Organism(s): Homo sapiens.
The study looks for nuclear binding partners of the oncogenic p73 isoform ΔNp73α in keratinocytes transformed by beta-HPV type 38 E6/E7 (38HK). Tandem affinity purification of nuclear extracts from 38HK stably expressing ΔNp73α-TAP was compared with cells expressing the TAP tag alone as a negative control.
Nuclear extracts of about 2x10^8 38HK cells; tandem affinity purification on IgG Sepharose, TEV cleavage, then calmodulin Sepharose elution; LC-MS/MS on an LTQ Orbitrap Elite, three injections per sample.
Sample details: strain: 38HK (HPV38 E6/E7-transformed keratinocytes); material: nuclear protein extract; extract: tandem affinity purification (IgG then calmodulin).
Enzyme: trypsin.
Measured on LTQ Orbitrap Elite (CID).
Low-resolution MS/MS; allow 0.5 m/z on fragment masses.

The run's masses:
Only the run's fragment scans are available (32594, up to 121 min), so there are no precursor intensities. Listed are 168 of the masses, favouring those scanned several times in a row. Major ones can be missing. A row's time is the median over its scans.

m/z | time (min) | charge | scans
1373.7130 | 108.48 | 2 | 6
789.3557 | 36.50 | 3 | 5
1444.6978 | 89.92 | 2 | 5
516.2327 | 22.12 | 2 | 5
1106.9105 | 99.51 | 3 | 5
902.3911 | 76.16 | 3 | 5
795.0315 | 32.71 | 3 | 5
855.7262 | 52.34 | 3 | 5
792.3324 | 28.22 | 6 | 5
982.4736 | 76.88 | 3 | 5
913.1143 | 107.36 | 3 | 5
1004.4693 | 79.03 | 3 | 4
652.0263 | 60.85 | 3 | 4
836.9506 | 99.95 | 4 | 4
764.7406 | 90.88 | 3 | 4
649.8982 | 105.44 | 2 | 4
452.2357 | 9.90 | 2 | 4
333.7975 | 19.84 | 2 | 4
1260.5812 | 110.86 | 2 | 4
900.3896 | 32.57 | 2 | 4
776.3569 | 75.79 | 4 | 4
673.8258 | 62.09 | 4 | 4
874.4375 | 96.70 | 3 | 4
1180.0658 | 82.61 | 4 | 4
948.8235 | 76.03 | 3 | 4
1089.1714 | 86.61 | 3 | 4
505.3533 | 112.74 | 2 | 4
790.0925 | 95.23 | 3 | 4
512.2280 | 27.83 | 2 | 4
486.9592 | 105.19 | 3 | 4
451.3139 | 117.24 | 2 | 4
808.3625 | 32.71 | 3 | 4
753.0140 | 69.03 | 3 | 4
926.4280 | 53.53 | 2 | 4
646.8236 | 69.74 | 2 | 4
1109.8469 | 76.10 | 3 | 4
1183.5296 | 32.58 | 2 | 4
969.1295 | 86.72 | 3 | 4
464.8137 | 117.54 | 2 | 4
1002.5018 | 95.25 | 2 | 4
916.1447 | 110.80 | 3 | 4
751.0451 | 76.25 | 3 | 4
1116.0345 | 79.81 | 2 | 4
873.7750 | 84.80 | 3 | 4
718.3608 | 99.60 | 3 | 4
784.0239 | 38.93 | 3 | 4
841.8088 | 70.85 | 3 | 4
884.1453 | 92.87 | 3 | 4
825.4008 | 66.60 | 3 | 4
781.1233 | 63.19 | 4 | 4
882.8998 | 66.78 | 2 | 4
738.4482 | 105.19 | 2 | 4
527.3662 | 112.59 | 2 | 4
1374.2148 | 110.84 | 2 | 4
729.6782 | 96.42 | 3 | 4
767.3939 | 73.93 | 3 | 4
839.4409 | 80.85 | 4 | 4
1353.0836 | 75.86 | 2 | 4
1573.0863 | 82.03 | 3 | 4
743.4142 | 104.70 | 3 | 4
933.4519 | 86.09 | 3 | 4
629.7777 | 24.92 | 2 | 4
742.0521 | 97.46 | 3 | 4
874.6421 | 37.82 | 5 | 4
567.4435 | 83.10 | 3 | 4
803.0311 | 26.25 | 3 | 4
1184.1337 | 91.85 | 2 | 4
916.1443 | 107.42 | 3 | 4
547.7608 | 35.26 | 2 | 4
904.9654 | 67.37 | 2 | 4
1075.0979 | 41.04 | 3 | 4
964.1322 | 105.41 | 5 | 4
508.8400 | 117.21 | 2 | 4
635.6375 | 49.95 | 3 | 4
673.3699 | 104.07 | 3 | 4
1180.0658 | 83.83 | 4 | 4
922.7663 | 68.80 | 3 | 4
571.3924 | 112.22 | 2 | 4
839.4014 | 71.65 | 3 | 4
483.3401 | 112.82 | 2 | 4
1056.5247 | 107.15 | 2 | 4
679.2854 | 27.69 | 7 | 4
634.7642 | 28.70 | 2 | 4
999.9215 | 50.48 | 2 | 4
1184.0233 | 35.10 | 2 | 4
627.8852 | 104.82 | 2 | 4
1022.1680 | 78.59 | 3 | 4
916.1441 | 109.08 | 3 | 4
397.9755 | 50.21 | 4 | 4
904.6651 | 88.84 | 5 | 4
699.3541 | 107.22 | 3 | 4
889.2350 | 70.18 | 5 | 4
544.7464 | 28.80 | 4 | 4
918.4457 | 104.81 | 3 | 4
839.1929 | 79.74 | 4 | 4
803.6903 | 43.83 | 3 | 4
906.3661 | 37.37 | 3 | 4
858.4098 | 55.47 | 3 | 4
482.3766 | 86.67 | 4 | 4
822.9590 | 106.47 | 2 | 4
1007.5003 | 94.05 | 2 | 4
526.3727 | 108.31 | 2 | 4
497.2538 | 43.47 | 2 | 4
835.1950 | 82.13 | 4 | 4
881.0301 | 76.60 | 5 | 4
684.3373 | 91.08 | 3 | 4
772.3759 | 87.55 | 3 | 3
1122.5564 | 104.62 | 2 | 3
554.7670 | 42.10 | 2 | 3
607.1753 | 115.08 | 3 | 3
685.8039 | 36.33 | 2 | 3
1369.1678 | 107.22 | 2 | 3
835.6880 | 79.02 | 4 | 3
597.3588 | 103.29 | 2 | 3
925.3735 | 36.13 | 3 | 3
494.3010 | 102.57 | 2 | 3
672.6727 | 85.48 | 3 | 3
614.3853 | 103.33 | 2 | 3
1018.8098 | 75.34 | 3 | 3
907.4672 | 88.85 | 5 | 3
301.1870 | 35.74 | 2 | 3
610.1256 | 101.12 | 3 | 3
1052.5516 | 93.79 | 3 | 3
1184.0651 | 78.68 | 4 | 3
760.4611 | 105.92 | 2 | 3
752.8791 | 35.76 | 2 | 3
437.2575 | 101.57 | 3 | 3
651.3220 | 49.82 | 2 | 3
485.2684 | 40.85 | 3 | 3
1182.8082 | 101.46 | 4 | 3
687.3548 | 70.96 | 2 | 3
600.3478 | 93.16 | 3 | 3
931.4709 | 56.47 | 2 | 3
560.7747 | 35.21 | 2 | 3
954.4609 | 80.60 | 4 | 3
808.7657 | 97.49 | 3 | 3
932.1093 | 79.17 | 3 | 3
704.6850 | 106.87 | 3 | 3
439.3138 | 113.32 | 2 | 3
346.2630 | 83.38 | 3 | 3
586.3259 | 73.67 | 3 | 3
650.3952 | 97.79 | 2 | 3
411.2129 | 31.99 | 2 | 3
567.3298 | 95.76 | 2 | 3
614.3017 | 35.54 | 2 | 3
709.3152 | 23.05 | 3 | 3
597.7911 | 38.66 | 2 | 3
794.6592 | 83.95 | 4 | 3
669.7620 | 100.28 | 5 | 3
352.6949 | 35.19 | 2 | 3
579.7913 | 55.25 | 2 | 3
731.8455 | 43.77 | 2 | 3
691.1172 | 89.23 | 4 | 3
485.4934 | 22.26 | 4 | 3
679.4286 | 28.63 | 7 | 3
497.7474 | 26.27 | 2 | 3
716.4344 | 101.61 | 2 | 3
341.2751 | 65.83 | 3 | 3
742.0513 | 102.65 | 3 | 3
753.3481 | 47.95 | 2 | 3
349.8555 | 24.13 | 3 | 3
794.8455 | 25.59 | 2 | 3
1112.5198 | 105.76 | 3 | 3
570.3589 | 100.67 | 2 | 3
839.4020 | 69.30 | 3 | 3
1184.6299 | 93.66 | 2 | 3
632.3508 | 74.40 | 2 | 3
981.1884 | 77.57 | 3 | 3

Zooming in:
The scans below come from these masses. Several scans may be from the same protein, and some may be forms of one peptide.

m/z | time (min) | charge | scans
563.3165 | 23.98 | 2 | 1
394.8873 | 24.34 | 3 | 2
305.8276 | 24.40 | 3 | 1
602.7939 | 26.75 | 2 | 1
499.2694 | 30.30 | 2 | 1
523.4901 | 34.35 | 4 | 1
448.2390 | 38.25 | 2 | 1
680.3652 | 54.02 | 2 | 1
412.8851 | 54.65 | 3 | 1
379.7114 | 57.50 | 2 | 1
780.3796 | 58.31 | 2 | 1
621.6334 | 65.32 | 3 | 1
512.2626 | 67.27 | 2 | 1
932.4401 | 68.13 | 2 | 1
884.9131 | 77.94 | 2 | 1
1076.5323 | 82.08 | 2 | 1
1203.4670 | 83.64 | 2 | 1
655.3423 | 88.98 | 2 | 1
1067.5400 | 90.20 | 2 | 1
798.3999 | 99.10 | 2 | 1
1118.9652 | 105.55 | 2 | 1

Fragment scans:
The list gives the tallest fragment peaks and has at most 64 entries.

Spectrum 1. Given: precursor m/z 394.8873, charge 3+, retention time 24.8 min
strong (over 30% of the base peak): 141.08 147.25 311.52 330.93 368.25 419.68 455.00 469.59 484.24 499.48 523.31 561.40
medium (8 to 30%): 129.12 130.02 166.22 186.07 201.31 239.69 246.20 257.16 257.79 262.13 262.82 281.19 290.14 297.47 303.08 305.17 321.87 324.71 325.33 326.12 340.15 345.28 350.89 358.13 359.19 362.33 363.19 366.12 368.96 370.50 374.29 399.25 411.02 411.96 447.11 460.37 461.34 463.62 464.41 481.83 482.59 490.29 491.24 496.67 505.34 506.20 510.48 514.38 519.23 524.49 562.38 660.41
Ranked matches:
* [Carbamidomethyl]-KAEHVTDVVK | 0.85
Source protein: Tumor protein p73 (TP73, O15350)
Ions assigned: 129.12 (y_1-H2O or b_2^2), 147.25 (y_1), 186.07 (b_1), 246.20 (y_2), 257.16 (b_2), 262.13 (b_4^2), 281.19 (y_5^2), 311.52 (b_5^2), 330.93 (y_6^2), 345.28 (y_3), 362.33 (b_6^2), 368.25 (b_3-H2O), 399.25 (y_7^2), 419.68 (b_7^2), 460.37 (y_4), 469.59 (b_8^2), 499.48 (y_9^2), 505.34 (b_4-H2O), 523.31 (b_4), 524.49 (b_4 isotope), 561.40 (y_5), 562.38 (y_5 isotope), 660.41 (y_6)

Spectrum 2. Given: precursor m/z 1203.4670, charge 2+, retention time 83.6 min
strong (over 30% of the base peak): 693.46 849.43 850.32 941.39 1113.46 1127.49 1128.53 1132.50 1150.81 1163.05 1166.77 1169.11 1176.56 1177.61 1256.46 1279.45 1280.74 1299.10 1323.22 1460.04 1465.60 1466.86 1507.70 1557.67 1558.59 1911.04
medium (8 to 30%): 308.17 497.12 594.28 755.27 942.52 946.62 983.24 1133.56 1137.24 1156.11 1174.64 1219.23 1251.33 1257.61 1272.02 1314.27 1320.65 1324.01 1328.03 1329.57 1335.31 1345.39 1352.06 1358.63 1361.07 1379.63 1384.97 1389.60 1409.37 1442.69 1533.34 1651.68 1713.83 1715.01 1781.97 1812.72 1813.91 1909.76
Ranked matches:
* DYEE[Carbamidomethyl]VGVDSVEGEGEEEGEEY | 0.10
* DYE[Carbamidomethyl]EVGVDSVEGEGEEEGEEY | 0.10
* D[Carbamidomethyl]YEEVGVDSVEGEGEEEGEEY | 0.10
* [Carbamidomethyl]-DYEEVGVDSVEGEGEEEGEEY | 0.05
Source protein: Tubulin alpha-1B chain (TUBA1B, P68363) (or a close relative), if the peptide is right
Ions assigned, taking the likeliest candidate: 497.12 (y_4), 594.28 (b_4), 693.46 (b_5), 755.27 (y_6), 849.43 (b_7), 850.32 (b_7 isotope), 941.39 (y_8), 942.52 (y_8 isotope), 1127.49 (y_10), 1128.53 (y_10 isotope), 1132.50 (b_10-H2O), 1133.56 (b_10-H2O isotope), 1256.46 (y_11), 1257.61 (y_11 isotope), 1279.45 (b_11), 1442.69 (y_13), 1465.60 (b_13), 1557.67 (y_14), 1651.68 (b_15), 1713.83 (y_16), 1715.01 (y_16 isotope), 1812.72 (y_17), 1813.91 (y_17 isotope), 1909.76 (b_17)

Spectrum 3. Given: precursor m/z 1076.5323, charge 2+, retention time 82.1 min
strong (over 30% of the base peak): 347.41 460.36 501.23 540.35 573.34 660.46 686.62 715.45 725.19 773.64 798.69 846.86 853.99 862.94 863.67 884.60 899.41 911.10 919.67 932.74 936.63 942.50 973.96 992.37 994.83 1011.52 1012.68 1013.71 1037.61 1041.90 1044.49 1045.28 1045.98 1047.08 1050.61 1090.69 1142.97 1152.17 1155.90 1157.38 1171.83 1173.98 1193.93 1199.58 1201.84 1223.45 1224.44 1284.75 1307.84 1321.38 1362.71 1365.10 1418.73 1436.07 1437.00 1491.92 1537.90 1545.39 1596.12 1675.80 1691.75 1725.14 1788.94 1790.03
Ranked matches:
* [Carbamyl]-SEEIITPVYC[Carbamidomethyl]TGVSAQVQK | 0.35
Source protein: Calpain-1 catalytic subunit (CAPN1, P07384), if the peptide is right
Ions assigned: 573.34 (y_5), 660.46 (y_6), 1011.52 (y_18^2), 1437.00 (y_13), 1537.90 (y_14)

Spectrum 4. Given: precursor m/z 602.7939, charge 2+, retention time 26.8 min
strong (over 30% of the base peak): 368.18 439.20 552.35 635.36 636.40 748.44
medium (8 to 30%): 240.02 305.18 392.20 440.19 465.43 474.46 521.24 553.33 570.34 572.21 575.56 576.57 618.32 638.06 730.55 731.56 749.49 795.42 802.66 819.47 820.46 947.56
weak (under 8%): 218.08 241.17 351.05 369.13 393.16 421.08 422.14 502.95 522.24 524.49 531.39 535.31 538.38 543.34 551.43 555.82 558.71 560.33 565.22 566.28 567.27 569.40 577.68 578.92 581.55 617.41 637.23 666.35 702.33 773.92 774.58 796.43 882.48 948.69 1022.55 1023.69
Ranked matches:
* EQQALNESSAK | 0.99
Source protein: Tumor protein p73 (TP73, O15350)
Ions assigned: 218.08 (y_2), 240.02 (b_2-H2O), 305.18 (y_3), 368.18 (b_3-H2O), 392.20 (y_4), 393.16 (y_4 isotope), 439.20 (b_4-H2O), 465.43 (y_9-H2O^2), 474.46 (y_9^2), 521.24 (y_5), 522.24 (y_5 isotope), 538.38 (y_10^2), 552.35 (b_5-H2O), 570.34 (b_5), 617.41 (y_6-H2O), 618.32 (y_6-NH3), 635.36 (y_6), 636.40 (y_6 isotope), 666.35 (b_6-H2O), 748.44 (y_7), 749.49 (y_7 isotope), 795.42 (b_7-H2O), 819.47 (y_8), 820.46 (y_8 isotope), 882.48 (b_8-H2O), 947.56 (y_9), 948.69 (y_9 isotope)

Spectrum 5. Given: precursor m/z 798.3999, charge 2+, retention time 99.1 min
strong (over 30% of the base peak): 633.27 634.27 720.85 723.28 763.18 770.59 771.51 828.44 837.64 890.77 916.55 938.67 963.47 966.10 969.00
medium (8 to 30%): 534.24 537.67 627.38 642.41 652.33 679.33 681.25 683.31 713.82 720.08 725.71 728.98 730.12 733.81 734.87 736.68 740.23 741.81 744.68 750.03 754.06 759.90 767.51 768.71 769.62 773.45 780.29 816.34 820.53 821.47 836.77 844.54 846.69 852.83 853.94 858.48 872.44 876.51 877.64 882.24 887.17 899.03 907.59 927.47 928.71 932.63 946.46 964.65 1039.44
Ranked matches: no confident match

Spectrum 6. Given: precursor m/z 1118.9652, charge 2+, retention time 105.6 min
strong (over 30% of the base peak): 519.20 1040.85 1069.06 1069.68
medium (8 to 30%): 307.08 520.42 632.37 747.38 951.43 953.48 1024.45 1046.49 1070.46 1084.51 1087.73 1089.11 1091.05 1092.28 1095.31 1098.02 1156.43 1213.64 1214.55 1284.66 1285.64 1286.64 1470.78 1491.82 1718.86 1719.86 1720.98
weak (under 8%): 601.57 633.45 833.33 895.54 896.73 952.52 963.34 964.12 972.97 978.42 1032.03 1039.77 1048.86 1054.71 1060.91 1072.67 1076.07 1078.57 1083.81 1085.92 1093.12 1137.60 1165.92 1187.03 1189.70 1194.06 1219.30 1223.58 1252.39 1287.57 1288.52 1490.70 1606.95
Ranked matches:
* [Carbamyl]-GGPGGGPDEWADFGFDLPDC[Carbamidomethyl]K | 0.85
Source protein: Tumor protein p73 (TP73, O15350)
Ions assigned: 307.08 (y_2), 519.20 (y_4), 632.37 (y_5), 633.45 (y_5 isotope), 747.38 (y_6), 951.43 (y_8), 952.52 (y_8 isotope), 953.48 (b_10), 1024.45 (b_11), 1040.85 (y_19^2), 1069.06 (y_20^2), 1213.64 (y_10), 1284.66 (y_11), 1286.64 (b_13), 1287.57 (b_13 isotope), 1470.78 (y_12), 1490.70 (b_15), 1718.86 (b_17), 1719.86 (b_17 isotope)

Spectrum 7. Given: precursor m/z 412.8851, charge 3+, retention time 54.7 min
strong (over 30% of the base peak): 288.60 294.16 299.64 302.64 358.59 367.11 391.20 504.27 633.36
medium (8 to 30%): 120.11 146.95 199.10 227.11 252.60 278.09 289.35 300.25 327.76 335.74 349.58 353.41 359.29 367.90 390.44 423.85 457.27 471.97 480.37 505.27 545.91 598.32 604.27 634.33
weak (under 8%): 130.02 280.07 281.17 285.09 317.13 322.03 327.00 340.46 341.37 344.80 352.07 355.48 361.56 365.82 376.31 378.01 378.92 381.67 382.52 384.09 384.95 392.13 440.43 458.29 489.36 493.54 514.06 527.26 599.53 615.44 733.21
Ranked matches:
* GRENFEILMK | 0.99
Source protein: Tumor protein p73 (TP73, O15350)
Ions assigned: 120.11 (Imm-F), 130.02 (y_1-NH3), 146.95 (y_1), 252.60 (y_4^2), 278.09 (y_2), 302.64 (b_5^2), 317.13 (y_5^2), 367.11 (b_6^2), 391.20 (y_3), 392.13 (y_3 isotope), 423.85 (b_7^2), 457.27 (b_4), 480.37 (b_8^2), 504.27 (y_4), 505.27 (y_4 isotope), 545.91 (b_9^2), 604.27 (b_5), 633.36 (y_5), 634.33 (y_5 isotope), 733.21 (b_6)

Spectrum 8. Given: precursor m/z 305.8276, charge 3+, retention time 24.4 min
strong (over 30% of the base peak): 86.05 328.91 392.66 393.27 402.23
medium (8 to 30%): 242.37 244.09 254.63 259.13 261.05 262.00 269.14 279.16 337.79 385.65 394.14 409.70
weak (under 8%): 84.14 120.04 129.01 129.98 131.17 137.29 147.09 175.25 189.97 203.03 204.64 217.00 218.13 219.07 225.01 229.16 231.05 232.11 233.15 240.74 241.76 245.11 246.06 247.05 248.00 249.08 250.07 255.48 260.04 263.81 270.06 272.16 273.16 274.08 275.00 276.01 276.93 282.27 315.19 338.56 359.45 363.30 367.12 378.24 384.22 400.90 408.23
Ranked matches:
* IQEHFNK | 0.90
Source protein: ATP-dependent RNA helicase DDX19A (DDX19A, Q9NUU7) (or a close relative)
Ions assigned: 86.05 (Imm-L/I), 120.04 (Imm-F), 147.09 (y_1), 244.09 (y_2-NH3), 254.63 (b_4^2), 261.05 (y_2), 337.79 (y_5^2), 385.65 (b_6^2), 408.23 (y_3)

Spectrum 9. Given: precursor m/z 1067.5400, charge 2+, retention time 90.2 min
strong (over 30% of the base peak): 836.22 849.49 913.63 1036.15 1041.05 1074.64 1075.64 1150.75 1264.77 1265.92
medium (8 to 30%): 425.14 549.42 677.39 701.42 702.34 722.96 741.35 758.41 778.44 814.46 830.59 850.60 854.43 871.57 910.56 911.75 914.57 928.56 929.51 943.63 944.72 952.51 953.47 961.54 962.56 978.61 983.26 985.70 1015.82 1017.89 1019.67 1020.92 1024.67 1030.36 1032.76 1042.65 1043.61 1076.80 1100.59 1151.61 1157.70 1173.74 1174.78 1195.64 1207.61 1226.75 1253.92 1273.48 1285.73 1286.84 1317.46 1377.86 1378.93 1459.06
Ranked matches:
* ESLELM[Oxidation]ELVPQPLVDSYR | 0.90
Source protein: Tumor protein p73 (TP73, O15350)
Ions assigned: 425.14 (y_3), 701.42 (b_6-H2O), 849.49 (y_7), 850.60 (y_7 isotope), 961.54 (b_8), 1042.65 (b_9-H2O), 1043.61 (b_9-H2O isotope), 1074.64 (y_9), 1075.64 (y_9 isotope), 1157.70 (b_10), 1173.74 (y_10), 1174.78 (y_10 isotope), 1285.73 (b_11), 1286.84 (y_11)

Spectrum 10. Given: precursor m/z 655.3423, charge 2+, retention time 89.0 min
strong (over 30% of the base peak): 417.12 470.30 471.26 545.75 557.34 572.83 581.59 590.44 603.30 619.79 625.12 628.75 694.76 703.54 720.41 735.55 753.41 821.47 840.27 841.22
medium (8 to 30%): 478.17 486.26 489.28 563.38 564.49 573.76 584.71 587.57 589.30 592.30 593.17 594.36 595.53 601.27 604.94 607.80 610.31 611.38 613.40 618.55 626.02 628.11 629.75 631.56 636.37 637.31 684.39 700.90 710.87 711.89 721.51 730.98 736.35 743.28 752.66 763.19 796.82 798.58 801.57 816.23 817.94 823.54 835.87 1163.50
Ranked matches:
* [Carbamyl]-SATWTYSPLLK | 0.80
Source protein: Tumor protein p73 (TP73, O15350), if the peptide is right
Ions assigned: 470.30 (y_4), 489.28 (b_4), 557.34 (y_5), 590.44 (y_10^2), 720.41 (y_6), 721.51 (y_6 isotope), 753.41 (b_6), 821.47 (y_7), 840.27 (b_7), 841.22 (b_7 isotope), 1163.50 (b_10)

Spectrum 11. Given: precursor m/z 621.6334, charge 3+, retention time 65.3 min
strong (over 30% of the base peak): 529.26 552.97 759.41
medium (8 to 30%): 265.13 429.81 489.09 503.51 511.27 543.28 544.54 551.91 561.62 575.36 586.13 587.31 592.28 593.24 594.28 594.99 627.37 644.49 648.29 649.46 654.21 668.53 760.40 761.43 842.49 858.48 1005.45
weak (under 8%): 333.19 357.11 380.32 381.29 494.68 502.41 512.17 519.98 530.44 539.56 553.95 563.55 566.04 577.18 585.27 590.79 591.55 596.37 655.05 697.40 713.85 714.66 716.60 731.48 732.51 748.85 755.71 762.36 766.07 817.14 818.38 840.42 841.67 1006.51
Ranked matches:
* VEGNNLSQYVDDPVTGR | 0.99
Source protein: Tumor protein p73 (TP73, O15350)
Ions assigned: 265.13 (y_5^2), 333.19 (y_3), 380.32 (y_7^2), 429.81 (y_8^2), 503.51 (b_9^2), 511.27 (y_9^2 or y_5-H2O), 529.26 (y_5), 530.44 (y_5 isotope), 552.97 (b_10^2), 575.36 (y_10^2), 627.37 (b_6), 644.49 (y_6), 697.40 (b_7-NH3), 732.51 (y_13^2), 759.41 (y_7), 760.40 (y_7 isotope), 766.07 (b_14^2), 840.42 (y_8-H2O), 842.49 (b_8), 858.48 (y_8), 1005.45 (b_9), 1006.51 (b_9 isotope)

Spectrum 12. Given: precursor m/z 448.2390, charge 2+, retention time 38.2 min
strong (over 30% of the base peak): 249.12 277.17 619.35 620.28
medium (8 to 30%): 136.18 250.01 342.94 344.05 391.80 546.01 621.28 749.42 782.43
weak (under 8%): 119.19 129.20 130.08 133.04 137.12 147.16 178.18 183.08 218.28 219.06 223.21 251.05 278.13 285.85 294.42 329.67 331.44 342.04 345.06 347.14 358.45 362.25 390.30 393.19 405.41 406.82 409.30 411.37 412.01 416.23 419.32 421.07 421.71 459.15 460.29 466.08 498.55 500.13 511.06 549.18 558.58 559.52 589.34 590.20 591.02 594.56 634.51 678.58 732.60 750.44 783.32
Ranked matches:
* LYC[Carbamidomethyl]QIAK | 0.99
Source protein: Tumor protein p73 (TP73, O15350) (or a close relative)
Ions assigned: 129.20 (y_1-H2O), 136.18 (Imm-Y), 147.16 (y_1), 218.28 (y_2), 249.12 (a_2), 277.17 (b_2), 391.80 (y_6^2), 409.30 (a_3), 619.35 (y_5), 620.28 (y_5 isotope), 749.42 (b_6), 750.44 (b_6 isotope), 782.43 (y_6), 783.32 (y_6 isotope)

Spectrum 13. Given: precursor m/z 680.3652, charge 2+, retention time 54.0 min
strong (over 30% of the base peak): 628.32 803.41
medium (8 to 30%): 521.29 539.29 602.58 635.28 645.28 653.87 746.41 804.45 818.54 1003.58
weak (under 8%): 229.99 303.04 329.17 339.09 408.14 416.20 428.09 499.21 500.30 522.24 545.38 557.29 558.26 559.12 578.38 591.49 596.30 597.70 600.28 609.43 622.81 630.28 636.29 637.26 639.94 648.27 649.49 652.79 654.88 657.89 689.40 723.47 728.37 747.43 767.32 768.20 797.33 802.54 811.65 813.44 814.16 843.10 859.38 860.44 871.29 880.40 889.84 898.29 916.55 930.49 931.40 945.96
Ranked matches:
* AATISIGGSGELQR | 0.99
Source protein: Tumor protein p73 (TP73, O15350)
Ions assigned: 329.17 (a_4), 539.29 (b_6-H2O), 545.38 (y_4), 557.29 (b_6), 596.30 (b_7-H2O), 645.28 (y_13^2), 689.40 (y_6), 728.37 (y_7-H2O), 746.41 (y_7), 747.43 (y_7 isotope), 803.41 (y_8), 804.45 (y_8 isotope), 1003.58 (y_10)

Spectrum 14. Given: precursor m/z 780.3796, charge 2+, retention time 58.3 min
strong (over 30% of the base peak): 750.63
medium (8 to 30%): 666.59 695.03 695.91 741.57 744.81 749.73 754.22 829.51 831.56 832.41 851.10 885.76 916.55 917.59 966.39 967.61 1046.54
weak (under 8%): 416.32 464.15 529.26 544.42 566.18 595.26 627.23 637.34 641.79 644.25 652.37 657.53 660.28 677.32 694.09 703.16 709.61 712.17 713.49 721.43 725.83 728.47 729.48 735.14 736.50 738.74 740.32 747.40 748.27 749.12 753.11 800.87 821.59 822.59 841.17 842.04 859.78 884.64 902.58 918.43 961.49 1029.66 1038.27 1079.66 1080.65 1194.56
Ranked matches:
* [Carbamyl]-QGHDYSTAQQLLR | 0.85
Source protein: Tumor protein p73 (TP73, O15350)
Ions assigned: 464.15 (b_4-NH3), 529.26 (y_4), 627.23 (b_5-NH3), 644.25 (b_5), 666.59 (y_11^2), 695.03 (y_12^2), 728.47 (y_6), 829.51 (y_7), 916.55 (y_8), 917.59 (y_8 isotope), 1079.66 (y_9), 1080.65 (y_9 isotope), 1194.56 (y_10)

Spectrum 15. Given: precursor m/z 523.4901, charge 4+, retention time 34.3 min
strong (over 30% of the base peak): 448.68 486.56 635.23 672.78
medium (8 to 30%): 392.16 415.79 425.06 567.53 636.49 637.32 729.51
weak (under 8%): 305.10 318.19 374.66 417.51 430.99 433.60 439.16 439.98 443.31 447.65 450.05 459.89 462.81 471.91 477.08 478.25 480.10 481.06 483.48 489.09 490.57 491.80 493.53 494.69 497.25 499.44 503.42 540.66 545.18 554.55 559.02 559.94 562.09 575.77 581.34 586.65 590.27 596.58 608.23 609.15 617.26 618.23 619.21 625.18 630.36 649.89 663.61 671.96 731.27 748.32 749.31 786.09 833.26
Relative to scan 4, the neutral mass is about 886.36 Da heavier. The peaks in common include that scan's y_3, y_4, y_6 and y_7.
Ranked matches:
* ADEDHYREQQALNESSAK | 0.98
Source protein: Tumor protein p73 (TP73, O15350)
Ions assigned: 305.10 (y_3), 392.16 (y_4), 425.06 (b_10^3), 448.68 (b_11^3), 486.56 (b_12^3), 567.53 (b_14^3), 635.23 (y_6), 636.49 (b_10^2), 672.78 (b_11^2), 748.32 (y_7), 749.31 (y_7 isotope)

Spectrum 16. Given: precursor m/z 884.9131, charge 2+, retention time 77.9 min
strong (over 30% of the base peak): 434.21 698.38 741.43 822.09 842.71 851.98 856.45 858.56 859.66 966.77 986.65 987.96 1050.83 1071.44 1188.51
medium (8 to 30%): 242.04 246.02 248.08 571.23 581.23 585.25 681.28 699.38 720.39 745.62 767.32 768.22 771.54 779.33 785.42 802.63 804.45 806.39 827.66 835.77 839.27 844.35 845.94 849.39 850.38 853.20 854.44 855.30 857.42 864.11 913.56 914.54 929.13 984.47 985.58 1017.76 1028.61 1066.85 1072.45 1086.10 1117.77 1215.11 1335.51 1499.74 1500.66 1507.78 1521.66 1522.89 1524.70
Ranked matches:
* [Carbamidomethyl]-LVAEDLSQDC[Carbamidomethyl]FWTK | 0.70
Source protein: Protein diaphanous homolog 1 (DIAPH1, O60610), if the peptide is right
Ions assigned: 242.04 (a_2), 248.08 (y_2), 434.21 (y_3), 581.23 (y_4), 585.25 (b_5), 698.38 (b_6), 699.38 (b_6 isotope), 741.43 (y_5), 767.32 (b_7-H2O), 785.42 (b_7), 839.27 (y_6-NH3), 856.45 (y_6), 857.42 (y_6 isotope), 913.56 (b_8), 914.54 (b_8 isotope), 984.47 (y_7), 985.58 (y_7 isotope), 1028.61 (b_9), 1071.44 (y_8), 1072.45 (y_8 isotope), 1188.51 (b_10), 1335.51 (b_11), 1499.74 (y_12), 1500.66 (y_12 isotope), 1521.66 (b_12)

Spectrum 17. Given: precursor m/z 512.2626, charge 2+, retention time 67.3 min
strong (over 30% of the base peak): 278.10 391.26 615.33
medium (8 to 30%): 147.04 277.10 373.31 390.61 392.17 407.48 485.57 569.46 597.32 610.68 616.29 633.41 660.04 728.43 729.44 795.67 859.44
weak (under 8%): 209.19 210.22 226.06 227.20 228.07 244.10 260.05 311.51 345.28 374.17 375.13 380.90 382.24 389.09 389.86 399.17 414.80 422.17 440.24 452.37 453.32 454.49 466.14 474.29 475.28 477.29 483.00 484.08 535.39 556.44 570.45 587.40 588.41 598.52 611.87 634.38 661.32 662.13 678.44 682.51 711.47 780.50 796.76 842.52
Against scan 7, this peptide measures about 213.12 Da lighter. Recurring here: scan 7's y_1 and y_2. Shifted by that mass: that scan's b_4 to 244.10 (b_2 here).
Ranked matches:
* ENFEILMK | 0.98
Source protein: Tumor protein p73 (TP73, O15350)
Ions assigned: 147.04 (y_1), 226.06 (b_2-H2O), 244.10 (b_2), 278.10 (y_2), 373.31 (y_3-H2O or b_3-H2O), 390.61 (y_6^2), 391.26 (y_3 or b_3), 615.33 (b_5-H2O), 633.41 (y_5 or b_5), 728.43 (b_6-H2O), 780.50 (y_6), 859.44 (b_7-H2O)

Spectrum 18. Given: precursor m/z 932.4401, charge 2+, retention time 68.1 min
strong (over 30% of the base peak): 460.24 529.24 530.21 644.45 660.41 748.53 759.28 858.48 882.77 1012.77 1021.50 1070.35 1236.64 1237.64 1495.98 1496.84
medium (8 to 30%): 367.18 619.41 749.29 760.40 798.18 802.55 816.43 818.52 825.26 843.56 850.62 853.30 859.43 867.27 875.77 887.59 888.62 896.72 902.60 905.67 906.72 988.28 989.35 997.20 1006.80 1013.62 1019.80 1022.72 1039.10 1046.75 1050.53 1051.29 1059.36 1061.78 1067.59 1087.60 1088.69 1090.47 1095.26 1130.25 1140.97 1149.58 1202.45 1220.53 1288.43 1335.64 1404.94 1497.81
Ranked matches:
* VEGN[Deamidated]NLSQYVDDPVTGR | 0.50
* VEGNN[Deamidated]LSQYVDDPVTGR | 0.45
Source protein: Tumor protein p73 (TP73, O15350)
Ions assigned, taking the likeliest candidate: 529.24 (y_5), 530.21 (y_5 isotope), 644.45 (y_6), 759.28 (y_7), 760.40 (y_7 isotope), 818.52 (y_15^2), 825.26 (b_8-H2O), 843.56 (b_8), 858.48 (y_8), 859.43 (y_8 isotope), 882.77 (y_16^2), 989.35 (b_9-NH3), 1021.50 (y_9), 1087.60 (b_10-H2O), 1149.58 (y_10), 1202.45 (b_11-H2O), 1220.53 (b_11), 1236.64 (y_11), 1335.64 (b_12)

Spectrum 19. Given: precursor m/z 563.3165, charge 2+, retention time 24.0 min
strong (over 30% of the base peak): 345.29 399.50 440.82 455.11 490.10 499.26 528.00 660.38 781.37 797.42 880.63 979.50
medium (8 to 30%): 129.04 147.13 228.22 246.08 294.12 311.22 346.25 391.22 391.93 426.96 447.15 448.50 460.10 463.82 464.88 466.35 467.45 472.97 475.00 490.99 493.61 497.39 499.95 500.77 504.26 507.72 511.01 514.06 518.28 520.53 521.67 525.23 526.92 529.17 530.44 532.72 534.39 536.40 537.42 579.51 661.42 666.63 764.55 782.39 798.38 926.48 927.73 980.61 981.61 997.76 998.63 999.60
Relative to scan 1, this peptide measures about 57.02 Da lighter. The peaks in common include that scan's y_1, y_2, y_3, y_6, y_7^2 and y_9^2. Shifted by that mass, divided by the ion's charge: scan 1's b_4 to 466.35, b_8^2 to 440.82.
Ranked matches:
* KAEHVTDVVK | 0.99
Source protein: Tumor protein p73 (TP73, O15350)
Ions assigned: 147.13 (y_1), 228.22 (y_2-H2O), 246.08 (y_2), 311.22 (b_3-H2O), 345.29 (y_3), 399.50 (y_7^2), 440.82 (b_8^2), 463.82 (y_8^2), 466.35 (b_4), 499.26 (y_9^2), 660.38 (y_6), 661.42 (y_6 isotope), 781.37 (b_7), 782.39 (b_7 isotope), 797.42 (y_7), 798.38 (y_7 isotope), 926.48 (y_8), 979.50 (b_9), 980.61 (b_9 isotope)

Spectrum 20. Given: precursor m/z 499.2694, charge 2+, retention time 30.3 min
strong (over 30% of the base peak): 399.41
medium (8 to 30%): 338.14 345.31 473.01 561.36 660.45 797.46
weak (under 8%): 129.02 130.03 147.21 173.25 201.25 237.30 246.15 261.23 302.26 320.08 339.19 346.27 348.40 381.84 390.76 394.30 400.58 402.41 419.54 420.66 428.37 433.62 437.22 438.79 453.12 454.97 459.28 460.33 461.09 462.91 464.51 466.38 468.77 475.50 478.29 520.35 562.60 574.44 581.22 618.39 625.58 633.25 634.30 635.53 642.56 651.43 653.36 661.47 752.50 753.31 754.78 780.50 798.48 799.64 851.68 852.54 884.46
Against scan 19, the neutral mass is about 128.09 Da lighter. The peaks in common include scan 19's y_1, y_2, y_3, y_6, y_7 and y_7^2. Moved by the same mass: scan 19's b_4 to 338.14 (b_3 here), b_7 to 653.36 (b_6 here).
Ranked matches:
* AEHVTDVVK | 0.99
Source protein: Tumor protein p73 (TP73, O15350)
Ions assigned: 147.21 (y_1), 201.25 (b_2), 246.15 (y_2), 338.14 (b_3), 345.31 (y_3), 399.41 (y_7^2), 437.22 (b_4), 520.35 (b_5-H2O), 561.36 (y_5), 653.36 (b_6), 660.45 (y_6), 661.47 (y_6 isotope), 752.50 (b_7), 797.46 (y_7), 798.48 (y_7 isotope)

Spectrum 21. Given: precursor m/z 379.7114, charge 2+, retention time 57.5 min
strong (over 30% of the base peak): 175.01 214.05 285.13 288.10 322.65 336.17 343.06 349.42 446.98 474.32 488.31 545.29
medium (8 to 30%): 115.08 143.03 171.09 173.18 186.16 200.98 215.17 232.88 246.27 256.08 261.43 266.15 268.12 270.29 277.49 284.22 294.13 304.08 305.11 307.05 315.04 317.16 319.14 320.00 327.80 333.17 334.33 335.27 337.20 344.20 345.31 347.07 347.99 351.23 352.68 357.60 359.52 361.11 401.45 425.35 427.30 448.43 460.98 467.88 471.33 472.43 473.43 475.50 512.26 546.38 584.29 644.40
Ranked matches:
* [Carbamyl]-AVADAIR | 0.90
Source protein: T-complex protein 1 subunit delta (CCT4, P50991)
Ions assigned: 115.08 (b_1), 175.01 (y_1), 186.16 (a_2), 214.05 (b_2), 285.13 (b_3), 288.10 (y_2), 322.65 (y_6^2), 474.32 (y_4), 475.50 (y_4 isotope), 545.29 (y_5), 546.38 (y_5 isotope), 584.29 (b_6), 644.40 (y_6)

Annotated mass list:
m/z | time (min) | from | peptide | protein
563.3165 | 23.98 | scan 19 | KAEHVTDVVK | TP73
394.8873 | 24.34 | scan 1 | [Carbamidomethyl]-KAEHVTDVVK | TP73
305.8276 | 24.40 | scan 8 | IQEHFNK | DDX19A (or a close relative)
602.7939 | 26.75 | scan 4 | EQQALNESSAK | TP73
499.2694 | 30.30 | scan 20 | AEHVTDVVK | TP73
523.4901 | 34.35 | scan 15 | ADEDHYREQQALNESSAK | TP73
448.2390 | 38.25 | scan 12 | LYC[Carbamidomethyl]QIAK | TP73 (or a close relative)
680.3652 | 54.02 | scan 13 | AATISIGGSGELQR | TP73
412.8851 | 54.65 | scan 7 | GRENFEILMK | TP73
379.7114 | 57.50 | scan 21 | [Carbamyl]-AVADAIR | CCT4
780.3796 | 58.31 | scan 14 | [Carbamyl]-QGHDYSTAQQLLR | TP73
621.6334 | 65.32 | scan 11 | VEGNNLSQYVDDPVTGR | TP73
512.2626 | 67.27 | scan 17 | ENFEILMK | TP73
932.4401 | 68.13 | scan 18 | VEGN[Deamidated]NLSQYVDDPVTGR (site uncertain) | TP73
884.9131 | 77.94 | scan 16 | [Carbamidomethyl]-LVAEDLSQDC[Carbamidomethyl]FWTK (uncertain) | DIAPH1, if the peptide is right
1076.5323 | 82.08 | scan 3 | [Carbamyl]-SEEIITPVYC[Carbamidomethyl]TGVSAQVQK (only a guess) | CAPN1, if the peptide is right
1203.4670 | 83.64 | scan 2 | DYEE[Carbamidomethyl]VGVDSVEGEGEEEGEEY (only a guess) | TUBA1B (or a close relative), if the peptide is right
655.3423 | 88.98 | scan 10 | [Carbamyl]-SATWTYSPLLK (uncertain) | TP73, if the peptide is right
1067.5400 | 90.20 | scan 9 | ESLELM[Oxidation]ELVPQPLVDSYR | TP73
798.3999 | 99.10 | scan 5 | unlabelled | -
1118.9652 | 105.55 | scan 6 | [Carbamyl]-GGPGGGPDEWADFGFDLPDC[Carbamidomethyl]K | TP73

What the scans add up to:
- Scans 1, 4, 6, 7, 9, 11, 12, 13, 14, 15, 17, 18, 19 and 20: 12 peptides of Tumor protein p73 (TP73, O15350). These scans cover residues 151-157, 183-192, 217-233, 304-321, 361-370, 373-390, 550-562, 566-579 and 600-620 of its 636 residues. 1 of the peptides could also come from a close relative. Scan 10 may belong here too.